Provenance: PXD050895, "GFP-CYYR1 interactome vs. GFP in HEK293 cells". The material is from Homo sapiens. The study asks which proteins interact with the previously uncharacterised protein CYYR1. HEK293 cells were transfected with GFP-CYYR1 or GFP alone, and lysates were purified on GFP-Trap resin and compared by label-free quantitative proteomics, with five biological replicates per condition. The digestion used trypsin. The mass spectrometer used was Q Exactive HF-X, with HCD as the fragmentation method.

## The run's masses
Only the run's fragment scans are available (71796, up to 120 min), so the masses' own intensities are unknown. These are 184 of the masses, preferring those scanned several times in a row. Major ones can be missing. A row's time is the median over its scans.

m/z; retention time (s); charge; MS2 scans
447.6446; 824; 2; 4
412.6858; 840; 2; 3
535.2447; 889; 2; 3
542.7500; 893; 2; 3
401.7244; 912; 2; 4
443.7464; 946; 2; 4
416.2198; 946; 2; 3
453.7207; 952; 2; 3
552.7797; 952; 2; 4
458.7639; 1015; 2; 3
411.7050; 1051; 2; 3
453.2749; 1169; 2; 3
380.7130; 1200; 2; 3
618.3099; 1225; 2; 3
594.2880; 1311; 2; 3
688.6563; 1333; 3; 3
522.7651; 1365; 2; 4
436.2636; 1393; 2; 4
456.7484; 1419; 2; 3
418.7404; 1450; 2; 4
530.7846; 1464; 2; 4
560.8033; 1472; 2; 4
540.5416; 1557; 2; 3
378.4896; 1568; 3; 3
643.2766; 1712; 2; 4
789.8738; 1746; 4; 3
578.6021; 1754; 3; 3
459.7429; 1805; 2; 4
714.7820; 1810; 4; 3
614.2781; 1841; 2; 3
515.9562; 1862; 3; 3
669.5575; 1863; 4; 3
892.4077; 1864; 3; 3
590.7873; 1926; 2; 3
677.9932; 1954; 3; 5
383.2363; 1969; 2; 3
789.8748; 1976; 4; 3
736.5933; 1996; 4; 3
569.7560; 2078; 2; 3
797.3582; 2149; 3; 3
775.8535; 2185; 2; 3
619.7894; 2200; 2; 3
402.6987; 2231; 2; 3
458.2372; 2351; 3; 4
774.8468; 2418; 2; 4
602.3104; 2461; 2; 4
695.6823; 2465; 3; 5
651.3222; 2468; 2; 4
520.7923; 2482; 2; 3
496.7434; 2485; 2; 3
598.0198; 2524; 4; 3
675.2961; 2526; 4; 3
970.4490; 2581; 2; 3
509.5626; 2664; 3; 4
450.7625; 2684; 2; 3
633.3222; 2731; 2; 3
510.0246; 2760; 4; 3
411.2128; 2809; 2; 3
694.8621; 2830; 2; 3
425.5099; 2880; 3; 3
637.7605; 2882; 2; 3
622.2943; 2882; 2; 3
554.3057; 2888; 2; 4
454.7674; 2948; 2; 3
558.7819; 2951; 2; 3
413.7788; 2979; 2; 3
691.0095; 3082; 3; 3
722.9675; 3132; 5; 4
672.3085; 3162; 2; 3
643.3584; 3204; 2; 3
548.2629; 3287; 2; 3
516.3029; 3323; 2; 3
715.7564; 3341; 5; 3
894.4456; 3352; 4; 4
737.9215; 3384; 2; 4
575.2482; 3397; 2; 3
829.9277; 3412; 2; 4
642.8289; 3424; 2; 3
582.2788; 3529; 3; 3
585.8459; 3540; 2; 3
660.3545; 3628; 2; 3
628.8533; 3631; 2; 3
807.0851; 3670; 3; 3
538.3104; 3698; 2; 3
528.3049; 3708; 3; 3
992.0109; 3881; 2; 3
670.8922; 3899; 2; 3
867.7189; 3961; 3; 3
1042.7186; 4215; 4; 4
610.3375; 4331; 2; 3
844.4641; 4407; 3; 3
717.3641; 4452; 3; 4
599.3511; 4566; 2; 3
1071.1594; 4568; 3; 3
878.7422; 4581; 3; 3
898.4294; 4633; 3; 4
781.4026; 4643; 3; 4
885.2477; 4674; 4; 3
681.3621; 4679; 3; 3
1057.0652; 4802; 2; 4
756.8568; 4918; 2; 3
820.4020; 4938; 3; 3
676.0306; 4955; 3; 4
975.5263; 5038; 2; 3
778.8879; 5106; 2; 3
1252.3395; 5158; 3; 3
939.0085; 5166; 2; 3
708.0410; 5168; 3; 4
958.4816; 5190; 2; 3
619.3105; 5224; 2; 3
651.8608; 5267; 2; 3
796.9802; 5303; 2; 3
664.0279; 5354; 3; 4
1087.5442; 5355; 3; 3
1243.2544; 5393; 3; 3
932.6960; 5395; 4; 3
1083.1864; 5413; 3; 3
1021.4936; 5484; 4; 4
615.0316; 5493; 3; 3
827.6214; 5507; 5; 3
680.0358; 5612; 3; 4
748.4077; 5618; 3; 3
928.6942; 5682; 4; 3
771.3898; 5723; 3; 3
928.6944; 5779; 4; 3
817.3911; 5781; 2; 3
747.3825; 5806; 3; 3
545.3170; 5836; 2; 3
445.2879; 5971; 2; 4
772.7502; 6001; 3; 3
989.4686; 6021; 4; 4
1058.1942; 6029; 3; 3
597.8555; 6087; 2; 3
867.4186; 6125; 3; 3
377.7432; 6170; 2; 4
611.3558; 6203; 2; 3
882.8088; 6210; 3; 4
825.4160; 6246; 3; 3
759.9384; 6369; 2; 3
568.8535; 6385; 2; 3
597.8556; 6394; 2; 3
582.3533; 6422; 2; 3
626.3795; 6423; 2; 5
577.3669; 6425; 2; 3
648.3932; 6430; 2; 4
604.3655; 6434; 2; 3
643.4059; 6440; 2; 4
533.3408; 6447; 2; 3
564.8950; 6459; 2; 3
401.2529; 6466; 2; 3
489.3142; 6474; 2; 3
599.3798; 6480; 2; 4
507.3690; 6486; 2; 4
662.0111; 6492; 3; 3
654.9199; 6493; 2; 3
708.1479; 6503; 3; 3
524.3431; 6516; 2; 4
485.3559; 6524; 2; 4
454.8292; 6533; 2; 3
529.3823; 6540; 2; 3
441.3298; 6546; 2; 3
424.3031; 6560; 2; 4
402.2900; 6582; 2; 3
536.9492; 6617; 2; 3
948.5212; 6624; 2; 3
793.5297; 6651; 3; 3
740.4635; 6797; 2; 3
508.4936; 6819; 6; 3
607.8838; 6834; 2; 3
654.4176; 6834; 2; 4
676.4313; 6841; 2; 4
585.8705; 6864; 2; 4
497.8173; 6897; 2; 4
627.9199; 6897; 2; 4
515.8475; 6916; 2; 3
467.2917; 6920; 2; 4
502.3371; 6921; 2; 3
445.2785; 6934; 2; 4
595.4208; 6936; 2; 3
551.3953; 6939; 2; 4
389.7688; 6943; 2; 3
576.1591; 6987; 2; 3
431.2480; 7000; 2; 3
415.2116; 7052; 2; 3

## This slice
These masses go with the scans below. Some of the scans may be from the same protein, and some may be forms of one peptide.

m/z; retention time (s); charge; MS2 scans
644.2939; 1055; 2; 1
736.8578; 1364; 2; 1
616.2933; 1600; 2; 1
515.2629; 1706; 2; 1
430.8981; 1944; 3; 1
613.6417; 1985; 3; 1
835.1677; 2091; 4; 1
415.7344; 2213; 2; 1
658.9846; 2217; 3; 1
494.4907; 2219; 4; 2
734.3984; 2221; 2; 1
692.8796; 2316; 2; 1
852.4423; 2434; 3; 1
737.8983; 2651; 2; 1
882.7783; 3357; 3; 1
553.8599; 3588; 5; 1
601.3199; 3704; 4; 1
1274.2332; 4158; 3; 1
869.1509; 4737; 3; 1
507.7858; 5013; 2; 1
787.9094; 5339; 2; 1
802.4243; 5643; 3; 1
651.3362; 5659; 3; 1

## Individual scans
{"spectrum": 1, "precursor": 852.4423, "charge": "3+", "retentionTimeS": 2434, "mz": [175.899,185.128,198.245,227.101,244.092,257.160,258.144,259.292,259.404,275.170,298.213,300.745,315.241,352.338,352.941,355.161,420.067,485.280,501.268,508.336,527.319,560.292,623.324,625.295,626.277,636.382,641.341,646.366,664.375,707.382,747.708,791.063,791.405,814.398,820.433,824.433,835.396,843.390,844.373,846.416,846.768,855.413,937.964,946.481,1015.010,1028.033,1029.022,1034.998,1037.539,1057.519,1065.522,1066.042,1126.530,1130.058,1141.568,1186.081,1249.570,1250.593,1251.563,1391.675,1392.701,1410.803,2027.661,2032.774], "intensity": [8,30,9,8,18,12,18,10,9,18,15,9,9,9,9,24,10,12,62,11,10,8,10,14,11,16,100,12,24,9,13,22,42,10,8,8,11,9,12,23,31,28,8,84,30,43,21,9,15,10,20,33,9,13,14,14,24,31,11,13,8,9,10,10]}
Annotated peaks: 185.13 (b2); 257.16 (y2-H2O); 258.14 (y2-NH3); 275.17 (y2); 298.21 (b3); 355.16 (internal-PQE); 501.27 (y4); 527.32 (b5); 636.38 (a6); 646.37 (b6-H2O); 664.38 (b6); 824.43 (y15-H2O++); 846.77 (p-NH3+++); 855.41 (y7); 937.96 (y17-NH3++); 946.48 (y17++); 1015.01 (y18++); 1028.03 (b19++); 1065.52 (y19++); 1126.53 (y10); 1186.08 (y21++)
Interpretation: ALLQTHPEAQRAIEAAPQEPEQK 90%
From: FLYWCH family member 2 (FLYWCH2, Q96CP2)

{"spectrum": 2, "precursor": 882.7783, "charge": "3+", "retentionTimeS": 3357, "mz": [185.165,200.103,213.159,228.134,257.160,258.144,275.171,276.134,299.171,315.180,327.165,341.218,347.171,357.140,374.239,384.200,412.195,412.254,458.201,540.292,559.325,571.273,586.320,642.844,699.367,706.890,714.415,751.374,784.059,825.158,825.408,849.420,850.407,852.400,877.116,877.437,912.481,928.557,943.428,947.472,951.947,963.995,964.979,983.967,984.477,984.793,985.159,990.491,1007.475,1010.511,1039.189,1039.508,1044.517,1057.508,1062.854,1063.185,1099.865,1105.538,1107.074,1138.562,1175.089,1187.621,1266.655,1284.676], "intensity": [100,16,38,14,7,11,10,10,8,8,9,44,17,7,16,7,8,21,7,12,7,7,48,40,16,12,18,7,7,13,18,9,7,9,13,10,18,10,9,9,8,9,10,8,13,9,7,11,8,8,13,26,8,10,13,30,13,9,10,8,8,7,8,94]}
Annotated peaks: no ion series assigned
Interpretation: no confident match

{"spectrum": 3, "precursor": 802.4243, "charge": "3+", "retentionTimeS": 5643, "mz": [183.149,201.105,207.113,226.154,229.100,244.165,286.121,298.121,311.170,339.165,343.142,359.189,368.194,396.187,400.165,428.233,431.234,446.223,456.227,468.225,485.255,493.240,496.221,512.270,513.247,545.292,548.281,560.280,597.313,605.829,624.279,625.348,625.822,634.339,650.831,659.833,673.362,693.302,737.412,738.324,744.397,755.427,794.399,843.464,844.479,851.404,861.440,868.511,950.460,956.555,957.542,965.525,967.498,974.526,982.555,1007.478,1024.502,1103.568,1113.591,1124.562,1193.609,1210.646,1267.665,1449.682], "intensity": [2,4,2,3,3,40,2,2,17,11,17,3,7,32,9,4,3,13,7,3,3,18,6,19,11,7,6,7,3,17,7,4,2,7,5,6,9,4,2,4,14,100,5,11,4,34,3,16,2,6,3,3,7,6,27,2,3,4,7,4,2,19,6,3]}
Annotated peaks: 207.11 (a2); 431.23 (y4); 560.28 (y5); 650.83 (b11-H2O++); 659.83 (b11++); 673.36 (y6); 744.40 (y7); 843.46 (y8); 861.44 (b7); 956.56 (y9); 974.53 (b8); 1103.57 (b9)
Interpretation: SFIERDLIEQSMLVALEQAGR 90%
From: OTU domain-containing protein 7B (OTUD7B, Q6GQQ9)

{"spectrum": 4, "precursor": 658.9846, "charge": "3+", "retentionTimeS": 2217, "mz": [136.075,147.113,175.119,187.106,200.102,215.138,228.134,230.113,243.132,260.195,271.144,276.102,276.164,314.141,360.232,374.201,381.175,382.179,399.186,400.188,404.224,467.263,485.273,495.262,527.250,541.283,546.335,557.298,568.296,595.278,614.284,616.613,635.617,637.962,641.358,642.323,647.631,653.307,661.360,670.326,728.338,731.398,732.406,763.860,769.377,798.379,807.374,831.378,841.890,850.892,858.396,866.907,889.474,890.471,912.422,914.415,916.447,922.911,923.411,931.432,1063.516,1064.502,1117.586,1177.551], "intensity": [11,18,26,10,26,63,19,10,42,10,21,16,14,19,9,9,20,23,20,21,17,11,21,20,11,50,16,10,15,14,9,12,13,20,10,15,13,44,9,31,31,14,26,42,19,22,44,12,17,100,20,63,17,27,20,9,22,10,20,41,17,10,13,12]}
Annotated peaks: 175.12 (y1); 215.14 (a2); 230.11 (internal-QT); 243.13 (b2); 271.14 (y4++); 276.16 (y2); 404.22 (y3); 541.28 (y4); 557.30 (b5); 595.28 (y9-NH3++); 653.31 (b11++); 670.33 (y5); 769.38 (b7); 798.38 (y6); 831.38 (y13++); 841.89 (b14-NH3++); 858.40 (y14-NH3++); 866.91 (y14++); 912.42 (y7); 916.45 (b8); 922.91 (y15-NH3++); 923.41 (y15-NH3++ isotope); 931.43 (y15++); 1063.52 (b9); 1177.55 (b10)
Interpretation: LEASRPDFFNQEHQTR 99%
From: Cytosolic iron-sulfur assembly component 3 (CIAO3, Q9H6Q4)

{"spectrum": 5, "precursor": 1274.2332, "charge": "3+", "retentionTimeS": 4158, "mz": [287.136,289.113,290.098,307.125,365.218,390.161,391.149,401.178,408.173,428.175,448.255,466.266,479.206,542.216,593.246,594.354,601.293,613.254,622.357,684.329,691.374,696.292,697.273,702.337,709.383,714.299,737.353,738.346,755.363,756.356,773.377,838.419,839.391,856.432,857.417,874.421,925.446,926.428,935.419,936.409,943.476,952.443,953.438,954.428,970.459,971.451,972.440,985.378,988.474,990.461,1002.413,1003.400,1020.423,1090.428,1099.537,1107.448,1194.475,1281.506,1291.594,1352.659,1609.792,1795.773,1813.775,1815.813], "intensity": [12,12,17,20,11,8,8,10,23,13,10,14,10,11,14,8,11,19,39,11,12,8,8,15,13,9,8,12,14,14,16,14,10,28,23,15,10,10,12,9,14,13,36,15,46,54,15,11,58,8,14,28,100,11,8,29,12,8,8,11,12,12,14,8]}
Annotated peaks: 287.14 (internal-TGQ); 289.11 (y3-H2O); 290.10 (y3-NH3); 307.13 (y3); 365.22 (internal-PPGL); 390.16 (y4-H2O); 391.15 (y4-NH3); 401.18 (internal-TGQN); 408.17 (y4); 428.18 (internal-PSNE); 466.27 (internal-PPGLT); 479.21 (y5); 542.22 (internal-PSNEN); 593.25 (y6); 601.29 (b6); 613.25 (internal-PSNENA); 684.33 (b7-H2O); 702.34 (b7); 755.36 (b8-H2O); 756.36 (b8-NH3); 773.38 (b8); 856.43 (b9-H2O); 874.42 (b9); 970.46 (b10-H2O); 971.45 (b10-NH3); 988.47 (b10); 1002.41 (y10-H2O); 1003.40 (y10-NH3); 1020.42 (y10); 1090.43 (y11-NH3); 1107.45 (y11); 1194.48 (y12); 1281.51 (y13); 1352.66 (b14); 1609.79 (b17)
Interpretation: SLTGQNTATNPPGLTGVSFSSSSSSSSSSSPSNENATSNS 90%
From: E3 ubiquitin-protein ligase RNF126 (RNF126, Q9BV68)

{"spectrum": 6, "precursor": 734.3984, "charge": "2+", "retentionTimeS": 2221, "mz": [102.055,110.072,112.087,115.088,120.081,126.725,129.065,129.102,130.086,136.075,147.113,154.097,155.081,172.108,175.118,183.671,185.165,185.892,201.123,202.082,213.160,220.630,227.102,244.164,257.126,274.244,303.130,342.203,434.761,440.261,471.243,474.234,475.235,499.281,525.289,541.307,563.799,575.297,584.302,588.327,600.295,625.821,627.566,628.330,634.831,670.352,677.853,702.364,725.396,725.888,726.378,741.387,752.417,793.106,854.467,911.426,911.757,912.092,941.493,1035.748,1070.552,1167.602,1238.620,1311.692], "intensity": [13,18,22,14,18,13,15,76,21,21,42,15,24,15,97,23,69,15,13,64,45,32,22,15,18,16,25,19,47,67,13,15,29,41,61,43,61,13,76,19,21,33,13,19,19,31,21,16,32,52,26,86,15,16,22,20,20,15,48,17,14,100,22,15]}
Annotated peaks: 102.06 (imm E); 112.09 (imm R-NH3); 175.12 (y1); 185.17 (a2); 213.16 (b2); 342.20 (b3); 434.76 (y7++); 471.24 (b4); 499.28 (y8++); 525.29 (y4-NH3); 563.80 (y9++); 600.30 (b5); 628.33 (y10++); 677.85 (y11++); 725.40 (p-H2O++); 725.89 (p-NH3++); 752.42 (y6-NH3); 1238.62 (y10-NH3)
Interpretation: LVEEEVNIPNRR 99%
From: Methionine adenosyltransferase 2 subunit beta (MAT2B, Q9NZL9)
Looks chimeric with: SNTPESIAETPPAR/2 at m/z 735.36, with 202.08 (b2); 303.13 (b3); 440.26 (y4); 541.31 (y5); 670.35 (y6); 741.39 (y7); 1070.55 (y10); 1167.60 (y11)

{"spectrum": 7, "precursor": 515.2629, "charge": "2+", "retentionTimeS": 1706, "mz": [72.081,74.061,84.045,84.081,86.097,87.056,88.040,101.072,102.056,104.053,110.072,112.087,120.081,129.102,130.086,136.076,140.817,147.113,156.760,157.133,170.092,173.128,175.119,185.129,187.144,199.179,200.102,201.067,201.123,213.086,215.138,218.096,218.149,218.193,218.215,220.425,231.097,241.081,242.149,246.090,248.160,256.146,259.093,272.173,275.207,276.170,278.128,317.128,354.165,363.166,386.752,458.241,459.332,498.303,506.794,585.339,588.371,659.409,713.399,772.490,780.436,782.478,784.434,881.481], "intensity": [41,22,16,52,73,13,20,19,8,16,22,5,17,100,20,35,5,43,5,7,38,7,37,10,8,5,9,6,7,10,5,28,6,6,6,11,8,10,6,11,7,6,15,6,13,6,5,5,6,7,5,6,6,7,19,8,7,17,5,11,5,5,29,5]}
Annotated peaks: 84.05 (imm Q-NH3); 84.08 (imm K-NH3); 87.06 (a1); 101.07 (imm Q); 104.05 (imm M); 120.08 (imm F); 129.10 (y1-H2O); 130.09 (y1-NH3); 136.08 (imm Y); 147.11 (y1); 218.10 (a2); 246.09 (b2); 275.21 (y2); 317.13 (b3); 363.17 (internal-AQY); 458.24 (y7++); 585.34 (y4); 713.40 (y5); 784.43 (y6)
Interpretation: NMAQYFKK 99%
From: 1-phosphatidylinositol 4,5-bisphosphate phosphodiesterase gamma-1 (PLCG1, P19174)

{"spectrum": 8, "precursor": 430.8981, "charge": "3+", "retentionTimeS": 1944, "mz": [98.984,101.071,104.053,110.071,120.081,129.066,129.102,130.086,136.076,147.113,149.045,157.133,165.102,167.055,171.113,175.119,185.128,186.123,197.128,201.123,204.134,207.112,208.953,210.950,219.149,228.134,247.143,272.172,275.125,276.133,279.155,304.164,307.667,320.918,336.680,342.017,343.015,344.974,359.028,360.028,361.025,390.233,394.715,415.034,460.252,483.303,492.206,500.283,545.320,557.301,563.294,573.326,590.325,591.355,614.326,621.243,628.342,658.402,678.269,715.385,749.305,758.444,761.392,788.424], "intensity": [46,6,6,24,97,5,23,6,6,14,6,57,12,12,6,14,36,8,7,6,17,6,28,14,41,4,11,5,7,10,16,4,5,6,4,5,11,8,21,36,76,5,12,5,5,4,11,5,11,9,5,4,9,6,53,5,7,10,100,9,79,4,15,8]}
Annotated peaks: 101.07 (imm Q); 120.08 (imm F); 129.10 (y1-H2O); 130.09 (y1-NH3); 147.11 (y1); 276.13 (b2); 394.72 (y7++); 590.33 (y5); 788.42 (y7)
Interpretation: FQLNPTDTARK 90%
From: Cytosolic iron-sulfur assembly component 3 (CIAO3, Q9H6Q4)
Looks chimeric with: VFGPGVER/2 at m/z 430.73, with 175.12 (y1); 247.14 (b2); 304.16 (b3); 460.25 (y4); 557.30 (y5); 614.33 (y6); 761.39 (y7)

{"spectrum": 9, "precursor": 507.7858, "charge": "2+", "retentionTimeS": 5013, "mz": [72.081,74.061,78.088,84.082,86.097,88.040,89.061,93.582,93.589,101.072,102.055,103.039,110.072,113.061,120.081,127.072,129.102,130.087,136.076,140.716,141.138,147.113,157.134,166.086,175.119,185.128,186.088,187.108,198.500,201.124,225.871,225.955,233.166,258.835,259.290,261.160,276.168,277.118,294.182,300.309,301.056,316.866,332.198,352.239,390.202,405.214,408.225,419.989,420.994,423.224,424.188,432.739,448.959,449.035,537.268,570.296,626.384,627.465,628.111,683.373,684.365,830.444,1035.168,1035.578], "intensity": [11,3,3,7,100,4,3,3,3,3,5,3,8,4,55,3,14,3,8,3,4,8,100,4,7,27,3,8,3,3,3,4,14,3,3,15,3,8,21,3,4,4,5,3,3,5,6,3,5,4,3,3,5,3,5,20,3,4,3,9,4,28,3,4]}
Annotated peaks: 84.08 (imm K-NH3); 86.10 (imm L/I); 102.06 (imm E); 120.08 (imm F); 129.10 (y1-H2O); 130.09 (y1-NH3); 147.11 (y1); 157.13 (a2); 185.13 (b2); 233.17 (internal-IF-CO); 261.16 (internal-IF); 277.12 (internal-FE); 294.18 (y2); 332.20 (b3); 390.20 (internal-LFE); 405.21 (y3-H2O); 423.22 (y3); 424.19 (internal-FEF); 537.27 (internal-FLFE); 570.30 (y4); 683.37 (y5); 830.44 (y6)
Interpretation: AIFLFEFK 99%
From: Histone-lysine N-methyltransferase SETMAR (SETMAR, Q53H47)

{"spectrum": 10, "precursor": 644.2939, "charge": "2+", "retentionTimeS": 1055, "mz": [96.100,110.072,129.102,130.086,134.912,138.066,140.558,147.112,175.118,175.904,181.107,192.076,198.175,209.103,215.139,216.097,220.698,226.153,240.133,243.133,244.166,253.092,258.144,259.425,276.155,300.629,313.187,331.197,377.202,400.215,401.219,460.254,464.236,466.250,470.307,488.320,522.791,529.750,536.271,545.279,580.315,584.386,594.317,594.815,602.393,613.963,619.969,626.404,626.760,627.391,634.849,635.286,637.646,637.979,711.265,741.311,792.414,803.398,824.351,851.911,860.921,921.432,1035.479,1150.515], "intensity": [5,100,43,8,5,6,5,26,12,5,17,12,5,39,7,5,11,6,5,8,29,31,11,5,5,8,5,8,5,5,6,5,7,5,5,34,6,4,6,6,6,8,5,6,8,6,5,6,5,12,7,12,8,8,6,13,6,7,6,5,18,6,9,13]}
Annotated peaks: 110.07 (imm H); 129.10 (y1-H2O); 130.09 (y1-NH3); 147.11 (y1); 253.09 (b2); 258.14 (y2-H2O); 276.16 (y2); 377.20 (y3); 464.24 (y4); 635.29 (p-H2O++); 711.27 (b6); 792.41 (y7); 824.35 (b7); 1150.52 (y10)
Interpretation: HDNETNLSTEK 99%
From: Kinesin-like protein KIF1B (KIF1B, O60333)

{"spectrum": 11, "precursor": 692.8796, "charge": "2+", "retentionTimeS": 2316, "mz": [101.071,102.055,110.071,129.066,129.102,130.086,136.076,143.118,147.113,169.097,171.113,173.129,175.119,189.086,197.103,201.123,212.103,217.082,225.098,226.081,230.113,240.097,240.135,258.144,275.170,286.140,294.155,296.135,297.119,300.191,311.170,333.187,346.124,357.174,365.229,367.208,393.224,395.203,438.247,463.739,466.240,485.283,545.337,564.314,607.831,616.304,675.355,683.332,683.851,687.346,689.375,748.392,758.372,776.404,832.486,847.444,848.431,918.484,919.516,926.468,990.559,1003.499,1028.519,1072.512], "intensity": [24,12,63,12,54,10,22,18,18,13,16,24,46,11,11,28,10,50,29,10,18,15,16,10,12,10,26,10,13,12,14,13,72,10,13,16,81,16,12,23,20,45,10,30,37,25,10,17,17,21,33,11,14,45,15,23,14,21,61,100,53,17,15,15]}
Annotated peaks: 110.07 (imm H); 143.12 (a2); 171.11 (b2); 175.12 (y1); 240.14 (b3-H2O); 258.14 (b3); 296.14 (internal-SHA); 300.19 (internal-SIV); 367.21 (a4); 395.20 (b4); 438.25 (a5); 466.24 (b5); 545.34 (y5); 564.31 (y11++); 607.83 (y12++); 832.49 (y8); 919.52 (y9); 990.56 (y10)
Interpretation: GISHASSSIVSLAR 99%
From: OTU domain-containing protein 7B (OTUD7B, Q6GQQ9)

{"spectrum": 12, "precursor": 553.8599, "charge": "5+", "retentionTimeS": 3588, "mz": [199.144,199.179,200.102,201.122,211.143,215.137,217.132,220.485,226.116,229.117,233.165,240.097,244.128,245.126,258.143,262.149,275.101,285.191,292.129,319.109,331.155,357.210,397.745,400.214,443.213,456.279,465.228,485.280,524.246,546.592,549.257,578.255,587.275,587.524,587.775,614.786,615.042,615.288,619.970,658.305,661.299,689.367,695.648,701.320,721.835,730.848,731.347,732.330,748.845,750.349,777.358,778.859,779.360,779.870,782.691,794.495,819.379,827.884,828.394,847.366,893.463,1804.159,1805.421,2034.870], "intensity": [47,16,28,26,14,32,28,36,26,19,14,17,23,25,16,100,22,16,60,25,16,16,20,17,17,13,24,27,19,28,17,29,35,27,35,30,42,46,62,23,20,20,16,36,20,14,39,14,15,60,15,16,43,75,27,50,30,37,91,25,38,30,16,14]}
Annotated peaks: 245.13 (y2-NH3); 262.15 (y2); 275.10 (b2-NH3); 292.13 (b2); 331.16 (y5++); 485.28 (internal-RISQ); 524.25 (y4); 549.26 (y9++); 619.97 (y15+++); 658.31 (y16+++); 661.30 (y5); 701.32 (y17+++); 750.35 (y18+++); 782.69 (y19+++); 847.37 (y7)
Interpretation: YQQPFEDFRISQEHLADHFDSR 99%
From: 1-phosphatidylinositol 4,5-bisphosphate phosphodiesterase gamma-1 (PLCG1, P19174)

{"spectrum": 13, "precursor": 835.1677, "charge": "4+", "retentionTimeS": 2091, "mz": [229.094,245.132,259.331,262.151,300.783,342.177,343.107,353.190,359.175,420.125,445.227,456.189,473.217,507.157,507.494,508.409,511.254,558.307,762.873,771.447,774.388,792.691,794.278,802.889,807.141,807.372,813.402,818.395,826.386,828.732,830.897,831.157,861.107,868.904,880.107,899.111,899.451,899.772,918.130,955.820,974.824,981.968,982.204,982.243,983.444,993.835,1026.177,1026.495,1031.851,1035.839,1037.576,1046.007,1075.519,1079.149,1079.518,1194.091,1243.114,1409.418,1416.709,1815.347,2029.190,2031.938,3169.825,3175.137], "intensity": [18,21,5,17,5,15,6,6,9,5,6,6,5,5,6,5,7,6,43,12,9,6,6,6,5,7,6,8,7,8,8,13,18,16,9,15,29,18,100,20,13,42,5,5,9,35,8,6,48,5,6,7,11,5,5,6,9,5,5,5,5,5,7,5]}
Annotated peaks: 229.09 (internal-NGG); 245.13 (b2); 262.15 (y2); 342.18 (internal-NGGI); 359.18 (b3); 456.19 (b5-NH3); 473.22 (b5); 511.25 (y10-H2O++); 762.87 (y14++); 861.11 (y24+++); 868.90 (y16++); 880.11 (y25+++); 899.11 (y26+++); 899.45 (y26+++ isotope); 918.13 (y27+++); 955.82 (y28+++); 974.82 (y29+++); 981.97 (y18++); 993.84 (y30+++); 1026.18 (b31+++); 1031.85 (y31+++); 1046.01 (y19++); 1075.52 (y32+++); 1194.09 (y22++)
Interpretation: IMNGGIGGGPPPAKKPEPDAREEQPTGPPAESR 90%
From: OTU domain-containing protein 7B (OTUD7B, Q6GQQ9)

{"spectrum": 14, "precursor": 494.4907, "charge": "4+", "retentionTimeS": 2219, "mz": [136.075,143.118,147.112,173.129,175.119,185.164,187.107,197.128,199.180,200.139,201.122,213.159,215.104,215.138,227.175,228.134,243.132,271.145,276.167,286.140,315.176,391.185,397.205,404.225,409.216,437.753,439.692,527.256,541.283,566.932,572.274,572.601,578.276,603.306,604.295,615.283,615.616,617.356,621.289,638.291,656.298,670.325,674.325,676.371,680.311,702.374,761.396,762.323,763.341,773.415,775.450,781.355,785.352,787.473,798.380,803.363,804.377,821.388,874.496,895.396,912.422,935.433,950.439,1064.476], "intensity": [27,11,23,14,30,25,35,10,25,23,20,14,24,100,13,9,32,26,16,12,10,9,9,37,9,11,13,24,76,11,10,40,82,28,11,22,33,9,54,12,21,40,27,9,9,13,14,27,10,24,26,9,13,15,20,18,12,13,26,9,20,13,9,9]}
The same neutral mass as scan 4, at another charge and at about the same time. Shared peaks include that scan's y1, y2, y3, y4, y4++, y5, y6 and y7.
Annotated peaks: 175.12 (y1); 215.14 (a2); 243.13 (b2); 271.15 (y4++); 276.17 (y2); 315.18 (internal-ASR); 391.19 (y6-NH3++); 404.23 (y3); 541.28 (y4); 578.28 (y14+++); 621.29 (y15+++); 670.33 (y5); 781.36 (y6-NH3); 798.38 (y6); 895.40 (y7-NH3); 912.42 (y7)
Interpretation: LEASRPDFFNQEHQTR 99%
From: Cytosolic iron-sulfur assembly component 3 (CIAO3, Q9H6Q4)

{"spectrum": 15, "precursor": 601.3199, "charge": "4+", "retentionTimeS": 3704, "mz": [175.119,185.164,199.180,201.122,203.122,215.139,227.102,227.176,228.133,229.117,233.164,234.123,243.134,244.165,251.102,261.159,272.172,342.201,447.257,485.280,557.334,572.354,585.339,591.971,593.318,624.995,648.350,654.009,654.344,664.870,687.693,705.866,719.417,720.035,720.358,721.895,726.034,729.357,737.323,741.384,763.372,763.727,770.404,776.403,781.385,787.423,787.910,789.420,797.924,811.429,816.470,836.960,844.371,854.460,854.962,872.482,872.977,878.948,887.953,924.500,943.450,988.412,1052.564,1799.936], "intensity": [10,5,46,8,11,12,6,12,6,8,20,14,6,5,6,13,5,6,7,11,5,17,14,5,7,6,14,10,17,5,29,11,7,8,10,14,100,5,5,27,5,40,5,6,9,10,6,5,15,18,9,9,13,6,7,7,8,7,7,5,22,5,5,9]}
Annotated peaks: 175.12 (y1); 199.18 (a2); 201.12 (internal-LD-CO); 227.18 (b2); 228.13 (internal-NL); 229.12 (internal-LD); 272.17 (y2); 342.20 (b3); 485.28 (y8++); 591.97 (y15+++); 625.00 (y16+++); 654.01 (y17+++); 654.34 (y5-NH3); 687.69 (y18+++); 726.03 (y19+++); 763.73 (y20+++); 770.40 (y13++); 878.95 (y15-NH3++)
Interpretation: ILDTSVAYVRGEENLAGWRPR 99%
From: Kinesin-like protein KIF1B (KIF1B, O60333)

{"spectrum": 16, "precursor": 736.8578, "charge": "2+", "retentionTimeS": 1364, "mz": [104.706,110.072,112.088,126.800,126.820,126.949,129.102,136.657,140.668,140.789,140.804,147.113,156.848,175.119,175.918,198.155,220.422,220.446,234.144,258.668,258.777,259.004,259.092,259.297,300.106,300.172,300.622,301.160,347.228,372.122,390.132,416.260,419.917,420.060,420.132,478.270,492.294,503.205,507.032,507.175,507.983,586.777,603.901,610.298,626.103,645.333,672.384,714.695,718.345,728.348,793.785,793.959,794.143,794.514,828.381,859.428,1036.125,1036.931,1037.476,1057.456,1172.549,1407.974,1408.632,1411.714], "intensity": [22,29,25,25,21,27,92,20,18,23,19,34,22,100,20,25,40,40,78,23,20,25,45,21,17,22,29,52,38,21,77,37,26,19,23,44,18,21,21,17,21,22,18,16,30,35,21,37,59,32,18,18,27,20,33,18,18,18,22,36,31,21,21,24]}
Annotated peaks: 112.09 (imm R-NH3); 175.12 (y1); 301.16 (b3); 416.26 (y3); 586.78 (y10++); 645.33 (y5); 728.35 (p-NH3++); 828.38 (b8); 859.43 (y7); 1057.46 (b10); 1172.55 (y10)
Interpretation: SGRPSEVDNDQLR 90%
From: Histone-lysine N-methyltransferase SETMAR (SETMAR, Q53H47)

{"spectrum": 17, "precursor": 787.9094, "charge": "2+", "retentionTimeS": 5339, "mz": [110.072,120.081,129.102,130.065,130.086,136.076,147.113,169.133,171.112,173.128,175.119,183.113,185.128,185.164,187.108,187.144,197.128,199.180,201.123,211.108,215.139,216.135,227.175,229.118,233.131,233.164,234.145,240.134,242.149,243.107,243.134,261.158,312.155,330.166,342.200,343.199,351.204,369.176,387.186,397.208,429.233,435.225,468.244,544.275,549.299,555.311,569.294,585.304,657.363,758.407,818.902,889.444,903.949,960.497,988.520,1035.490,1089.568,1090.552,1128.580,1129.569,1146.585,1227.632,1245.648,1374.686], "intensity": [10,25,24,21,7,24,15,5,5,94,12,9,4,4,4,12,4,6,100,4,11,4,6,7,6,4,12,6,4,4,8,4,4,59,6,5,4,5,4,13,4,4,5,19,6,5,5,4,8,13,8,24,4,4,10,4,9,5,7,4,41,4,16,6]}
Annotated peaks: 120.08 (imm F); 129.10 (y1-H2O); 130.09 (y1-NH3); 136.08 (imm Y); 147.11 (y1); 173.13 (a2); 183.11 (b2-H2O); 187.14 (internal-TL-CO); 197.13 (internal-TL-H2O); 201.12 (b2); 211.11 (internal-EV-H2O); 215.14 (internal-TL); 216.14 (y2-H2O); 229.12 (internal-EV); 233.16 (internal-LF-CO); 234.15 (y2); 243.13 (internal-LE); 261.16 (internal-LF); 312.16 (b3-H2O); 330.17 (b3); 342.20 (internal-LEV); 387.19 (internal-EVGT); 397.21 (y3); 429.23 (b4); 468.24 (b5-H2O); 544.28 (y4); 569.29 (b6-H2O); 657.36 (y5); 758.41 (y6); 889.44 (y7); 988.52 (y8); 1089.57 (y9); 1128.58 (y10-H2O); 1129.57 (y10-NH3); 1146.59 (y10); 1227.63 (y11-H2O); 1245.65 (y11); 1374.69 (y12)
Interpretation: SLEVGTVMTLFYSK 99%
From: 1-phosphatidylinositol 4,5-bisphosphate phosphodiesterase gamma-1 (PLCG1, P19174)

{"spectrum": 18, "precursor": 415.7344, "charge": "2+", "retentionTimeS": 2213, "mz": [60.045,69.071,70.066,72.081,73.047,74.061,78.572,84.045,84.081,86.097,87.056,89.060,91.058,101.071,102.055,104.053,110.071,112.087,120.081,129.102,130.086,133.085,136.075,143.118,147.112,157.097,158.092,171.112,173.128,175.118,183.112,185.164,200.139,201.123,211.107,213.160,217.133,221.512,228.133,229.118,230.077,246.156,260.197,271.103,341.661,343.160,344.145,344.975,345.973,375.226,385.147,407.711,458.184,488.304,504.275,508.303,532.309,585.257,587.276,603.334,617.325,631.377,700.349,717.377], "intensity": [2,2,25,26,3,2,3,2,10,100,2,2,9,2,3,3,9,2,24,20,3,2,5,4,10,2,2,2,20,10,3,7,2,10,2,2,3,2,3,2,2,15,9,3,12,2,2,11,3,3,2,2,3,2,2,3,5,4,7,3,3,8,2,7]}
Annotated peaks: 84.08 (imm K-NH3); 86.10 (imm L/I); 87.06 (imm N); 129.10 (y1-H2O); 130.09 (y1-NH3); 147.11 (y1); 200.14 (a2); 211.11 (b2-NH3); 228.13 (b2); 260.20 (y2); 343.16 (b3); 344.15 (internal-DLD); 375.23 (y3); 458.18 (internal-NDLD); 488.30 (y4); 603.33 (y5); 700.35 (y6-NH3); 717.38 (y6)
Interpretation: INDLDLK 99%
From: Kinesin-like protein KIF1B (KIF1B, O60333)

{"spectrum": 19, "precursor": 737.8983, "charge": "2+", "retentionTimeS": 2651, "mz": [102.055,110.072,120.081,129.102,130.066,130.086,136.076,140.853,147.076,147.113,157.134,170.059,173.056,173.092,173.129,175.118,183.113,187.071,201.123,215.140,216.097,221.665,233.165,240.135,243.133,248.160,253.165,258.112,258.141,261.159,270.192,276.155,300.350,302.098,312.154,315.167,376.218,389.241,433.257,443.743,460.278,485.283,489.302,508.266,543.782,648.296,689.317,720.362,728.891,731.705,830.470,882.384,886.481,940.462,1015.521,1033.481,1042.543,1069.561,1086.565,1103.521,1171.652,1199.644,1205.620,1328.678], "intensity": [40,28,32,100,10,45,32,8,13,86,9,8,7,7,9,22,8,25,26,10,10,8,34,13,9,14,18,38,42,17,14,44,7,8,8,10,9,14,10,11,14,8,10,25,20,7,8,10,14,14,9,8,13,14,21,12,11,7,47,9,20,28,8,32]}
Annotated peaks: 102.06 (imm E); 129.10 (y1-H2O); 130.09 (y1-NH3); 136.08 (imm Y); 147.11 (y1); 215.14 (internal-LE-CO); 243.13 (internal-LE); 253.17 (b2-NH3); 270.19 (b2); 276.16 (y2); 389.24 (y3); 433.26 (b3); 443.74 (b7++); 460.28 (y4); 508.27 (b8++); 543.78 (b9++); 728.89 (p-H2O++); 886.48 (b7); 1015.52 (b8); 1042.54 (y9); 1086.57 (b9); 1171.65 (a10); 1199.64 (b10); 1328.68 (b11)
Interpretation: LRYPINEEALEK 99%
From: 1-phosphatidylinositol 4,5-bisphosphate phosphodiesterase gamma-1 (PLCG1, P19174)

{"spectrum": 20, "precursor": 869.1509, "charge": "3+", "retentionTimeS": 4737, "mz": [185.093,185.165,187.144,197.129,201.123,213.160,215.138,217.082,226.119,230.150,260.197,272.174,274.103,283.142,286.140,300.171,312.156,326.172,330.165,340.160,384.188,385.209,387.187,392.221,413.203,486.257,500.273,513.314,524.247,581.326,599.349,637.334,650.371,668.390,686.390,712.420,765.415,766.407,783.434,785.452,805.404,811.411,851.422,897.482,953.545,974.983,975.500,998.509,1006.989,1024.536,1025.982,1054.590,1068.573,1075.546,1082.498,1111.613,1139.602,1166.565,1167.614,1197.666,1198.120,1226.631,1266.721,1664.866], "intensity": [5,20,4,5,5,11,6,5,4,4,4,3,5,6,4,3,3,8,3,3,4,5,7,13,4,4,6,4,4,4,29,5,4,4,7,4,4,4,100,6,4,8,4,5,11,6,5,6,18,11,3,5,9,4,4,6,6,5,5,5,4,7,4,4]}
Annotated peaks: 185.09 (internal-PS); 185.17 (a2); 187.14 (internal-TL-CO); 197.13 (internal-PV); 201.12 (internal-IS); 213.16 (b2); 215.14 (internal-TL); 217.08 (internal-DT); 230.15 (internal-TK); 260.20 (y2); 274.10 (internal-GDT); 286.14 (internal-LGD); 312.16 (internal-DTL-H2O); 326.17 (internal-PVE); 330.17 (internal-DTL); 340.16 (internal-PNQ); 385.21 (b4); 387.19 (internal-LGDT); 392.22 (y7++); 486.26 (b5); 524.25 (internal-PSPNQ); 581.33 (b6-H2O); 599.35 (b6); 637.33 (internal-PSPNQL); 686.39 (y6); 712.42 (b7); 765.42 (y7-H2O); 766.41 (y7-NH3); 783.43 (y7); 953.55 (y9); 1068.57 (y10); 1139.60 (y11); 1226.63 (y12); 1266.72 (b12); 1664.87 (y16)
Interpretation: VLGDTLLTKPVEISADGLPSPNQLK 99%
From: 1-phosphatidylinositol 4,5-bisphosphate phosphodiesterase gamma-1 (PLCG1, P19174)

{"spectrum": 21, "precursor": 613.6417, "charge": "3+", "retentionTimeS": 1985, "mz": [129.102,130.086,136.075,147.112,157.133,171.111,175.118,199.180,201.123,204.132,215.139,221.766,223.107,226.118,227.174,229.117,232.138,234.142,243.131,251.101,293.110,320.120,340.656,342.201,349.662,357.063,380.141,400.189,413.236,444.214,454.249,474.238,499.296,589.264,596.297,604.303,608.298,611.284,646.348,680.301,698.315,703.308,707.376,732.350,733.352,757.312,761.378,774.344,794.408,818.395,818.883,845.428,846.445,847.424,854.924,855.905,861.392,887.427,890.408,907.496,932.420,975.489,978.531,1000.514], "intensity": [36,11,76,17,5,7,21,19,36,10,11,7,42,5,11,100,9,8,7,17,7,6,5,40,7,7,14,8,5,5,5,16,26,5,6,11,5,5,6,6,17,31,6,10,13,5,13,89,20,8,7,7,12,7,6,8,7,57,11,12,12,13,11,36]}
Annotated peaks: 129.10 (y1-H2O); 130.09 (y1-NH3); 136.08 (imm Y); 147.11 (y1); 204.13 (y2); 340.66 (b6-H2O++); 349.66 (b6++); 400.19 (b3); 454.25 (y8++); 611.28 (b5); 680.30 (b6-H2O); 698.32 (b6); 707.38 (y6); 794.41 (y7); 818.40 (b14++); 861.39 (b7); 907.50 (y8); 932.42 (b8); 978.53 (y9)
Interpretation: RNEPNSYAISFRAEGK 99%
From: 1-phosphatidylinositol 4,5-bisphosphate phosphodiesterase gamma-1 (PLCG1, P19174)

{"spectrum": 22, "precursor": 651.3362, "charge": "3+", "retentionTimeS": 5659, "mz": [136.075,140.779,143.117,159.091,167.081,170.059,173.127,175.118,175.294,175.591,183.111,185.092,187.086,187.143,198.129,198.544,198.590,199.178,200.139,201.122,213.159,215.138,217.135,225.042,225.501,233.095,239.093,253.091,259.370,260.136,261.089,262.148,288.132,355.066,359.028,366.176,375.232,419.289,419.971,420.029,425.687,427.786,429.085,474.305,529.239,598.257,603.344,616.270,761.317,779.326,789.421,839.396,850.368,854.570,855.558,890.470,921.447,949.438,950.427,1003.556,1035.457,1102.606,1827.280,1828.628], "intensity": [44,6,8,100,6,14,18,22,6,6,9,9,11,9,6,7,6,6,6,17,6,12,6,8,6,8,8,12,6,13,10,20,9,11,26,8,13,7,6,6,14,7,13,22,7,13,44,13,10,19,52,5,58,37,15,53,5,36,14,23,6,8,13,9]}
Annotated peaks: 136.08 (imm Y); 159.09 (imm W); 173.13 (internal-LS-CO); 175.12 (y1); 183.11 (internal-LS-H2O); 187.14 (internal-IT-CO); 201.12 (internal-LS); 213.16 (internal-VI); 215.14 (internal-IT); 253.09 (b2); 260.14 (internal-TW-CO); 262.15 (y2); 288.13 (internal-TW); 366.18 (b3); 375.23 (y3); 425.69 (b7++); 474.31 (y4); 529.24 (b4); 598.26 (b5-H2O); 603.34 (y5); 616.27 (b5); 761.32 (b6-H2O); 779.33 (b6); 789.42 (y6); 850.37 (b7); 890.47 (y7); 921.45 (a8); 949.44 (b8); 1003.56 (y8); 1102.61 (y9)
Interpretation: HDIYSYAVITWEVLSR 99%
From: Receptor-interacting serine/threonine-protein kinase 2 (RIPK2, O43353)

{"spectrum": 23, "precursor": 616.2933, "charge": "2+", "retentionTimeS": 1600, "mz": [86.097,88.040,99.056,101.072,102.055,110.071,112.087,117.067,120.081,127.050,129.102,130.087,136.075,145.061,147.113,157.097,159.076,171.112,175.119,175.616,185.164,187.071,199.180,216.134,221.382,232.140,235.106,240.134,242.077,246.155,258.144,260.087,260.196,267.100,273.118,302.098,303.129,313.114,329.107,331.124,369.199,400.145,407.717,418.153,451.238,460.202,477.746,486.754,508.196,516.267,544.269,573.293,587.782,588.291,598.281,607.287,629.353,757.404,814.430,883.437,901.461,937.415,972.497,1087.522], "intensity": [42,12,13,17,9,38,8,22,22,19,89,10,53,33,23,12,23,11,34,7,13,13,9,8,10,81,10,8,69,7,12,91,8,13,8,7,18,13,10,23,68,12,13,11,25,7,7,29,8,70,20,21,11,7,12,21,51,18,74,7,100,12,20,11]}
Annotated peaks: 86.10 (imm L/I); 88.04 (imm D); 101.07 (imm Q); 110.07 (imm H); 112.09 (imm R-NH3); 117.07 (a2); 120.08 (imm F); 127.05 (b2-H2O); 145.06 (b2); 159.08 (internal-AS); 175.12 (y1); 187.07 (internal-DA); 232.14 (y2); 242.08 (b3-H2O); 260.09 (b3); 273.12 (internal-SGQ); 303.13 (a4); 313.11 (b4-H2O); 331.12 (b4); 369.20 (y3); 400.15 (b5-H2O); 407.72 (y7++); 418.15 (b5); 451.24 (y8++); 477.75 (y9-H2O++); 486.75 (y9++); 516.27 (y4); 544.27 (y10++); 587.78 (y11++); 607.29 (p-H2O++); 629.35 (y5); 757.40 (y6); 814.43 (y7); 901.46 (y8); 972.50 (y9); 1087.52 (y10)
Interpretation: GSDASGQLFHGR 99%
From: 1-phosphatidylinositol 4,5-bisphosphate phosphodiesterase gamma-1 (PLCG1, P19174)

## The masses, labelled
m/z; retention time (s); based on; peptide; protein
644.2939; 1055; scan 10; HDNETNLSTEK; KIF1B
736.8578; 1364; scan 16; SGRPSEVDNDQLR; SETMAR
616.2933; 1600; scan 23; GSDASGQLFHGR; PLCG1
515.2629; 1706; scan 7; NMAQYFKK; PLCG1
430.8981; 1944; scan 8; FQLNPTDTARK; CIAO3
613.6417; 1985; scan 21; RNEPNSYAISFRAEGK; PLCG1
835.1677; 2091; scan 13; IMNGGIGGGPPPAKKPEPDAREEQPTGPPAESR; OTUD7B
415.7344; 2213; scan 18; INDLDLK; KIF1B
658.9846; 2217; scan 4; LEASRPDFFNQEHQTR; CIAO3
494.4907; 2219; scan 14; LEASRPDFFNQEHQTR; CIAO3
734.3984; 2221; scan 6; LVEEEVNIPNRR; MAT2B
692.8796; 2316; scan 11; GISHASSSIVSLAR; OTUD7B
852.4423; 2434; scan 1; ALLQTHPEAQRAIEAAPQEPEQK; FLYWCH2
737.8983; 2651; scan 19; LRYPINEEALEK; PLCG1
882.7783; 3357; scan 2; unknown; -
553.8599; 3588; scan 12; YQQPFEDFRISQEHLADHFDSR; PLCG1
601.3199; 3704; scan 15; ILDTSVAYVRGEENLAGWRPR; KIF1B
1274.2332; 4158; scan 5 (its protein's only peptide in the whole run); SLTGQNTATNPPGLTGVSFSSSSSSSSSSSPSNENATSNS; RNF126 (rests on one peptide)
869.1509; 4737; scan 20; VLGDTLLTKPVEISADGLPSPNQLK; PLCG1
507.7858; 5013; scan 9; AIFLFEFK; SETMAR
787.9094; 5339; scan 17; SLEVGTVMTLFYSK; PLCG1
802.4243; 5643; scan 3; SFIERDLIEQSMLVALEQAGR; OTUD7B
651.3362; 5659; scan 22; HDIYSYAVITWEVLSR; RIPK2

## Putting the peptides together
- Scans 3, 11 and 13: 3 peptides of OTU domain-containing protein 7B (OTUD7B, Q6GQQ9). These scans cover residues 98-111, 149-169 and 652-684 of its 843 residues.
- Scans 4, 8 and 14: 2 peptides of Cytosolic iron-sulfur assembly component 3 (CIAO3, Q9H6Q4). These scans cover residues 128-138 and 251-266 of its 476 residues.
- Scans 7, 12, 17, 19, 20, 21 and 23: 7 peptides of 1-phosphatidylinositol 4,5-bisphosphate phosphodiesterase gamma-1 (PLCG1, P19174). These scans cover residues 28-41, 424-456, 696-711, 752-763, 1232-1243 and 1253-1274 of its 1290 residues.
- Scans 9 and 16: 2 peptides of Histone-lysine N-methyltransferase SETMAR (SETMAR, Q53H47). These scans cover residues 353-360 and 406-418 of its 684 residues.
- Scans 10, 15 and 18: 3 peptides of Kinesin-like protein KIF1B (KIF1B, O60333). These scans cover residues 230-240, 1083-1089 and 1464-1484 of its 1816 residues.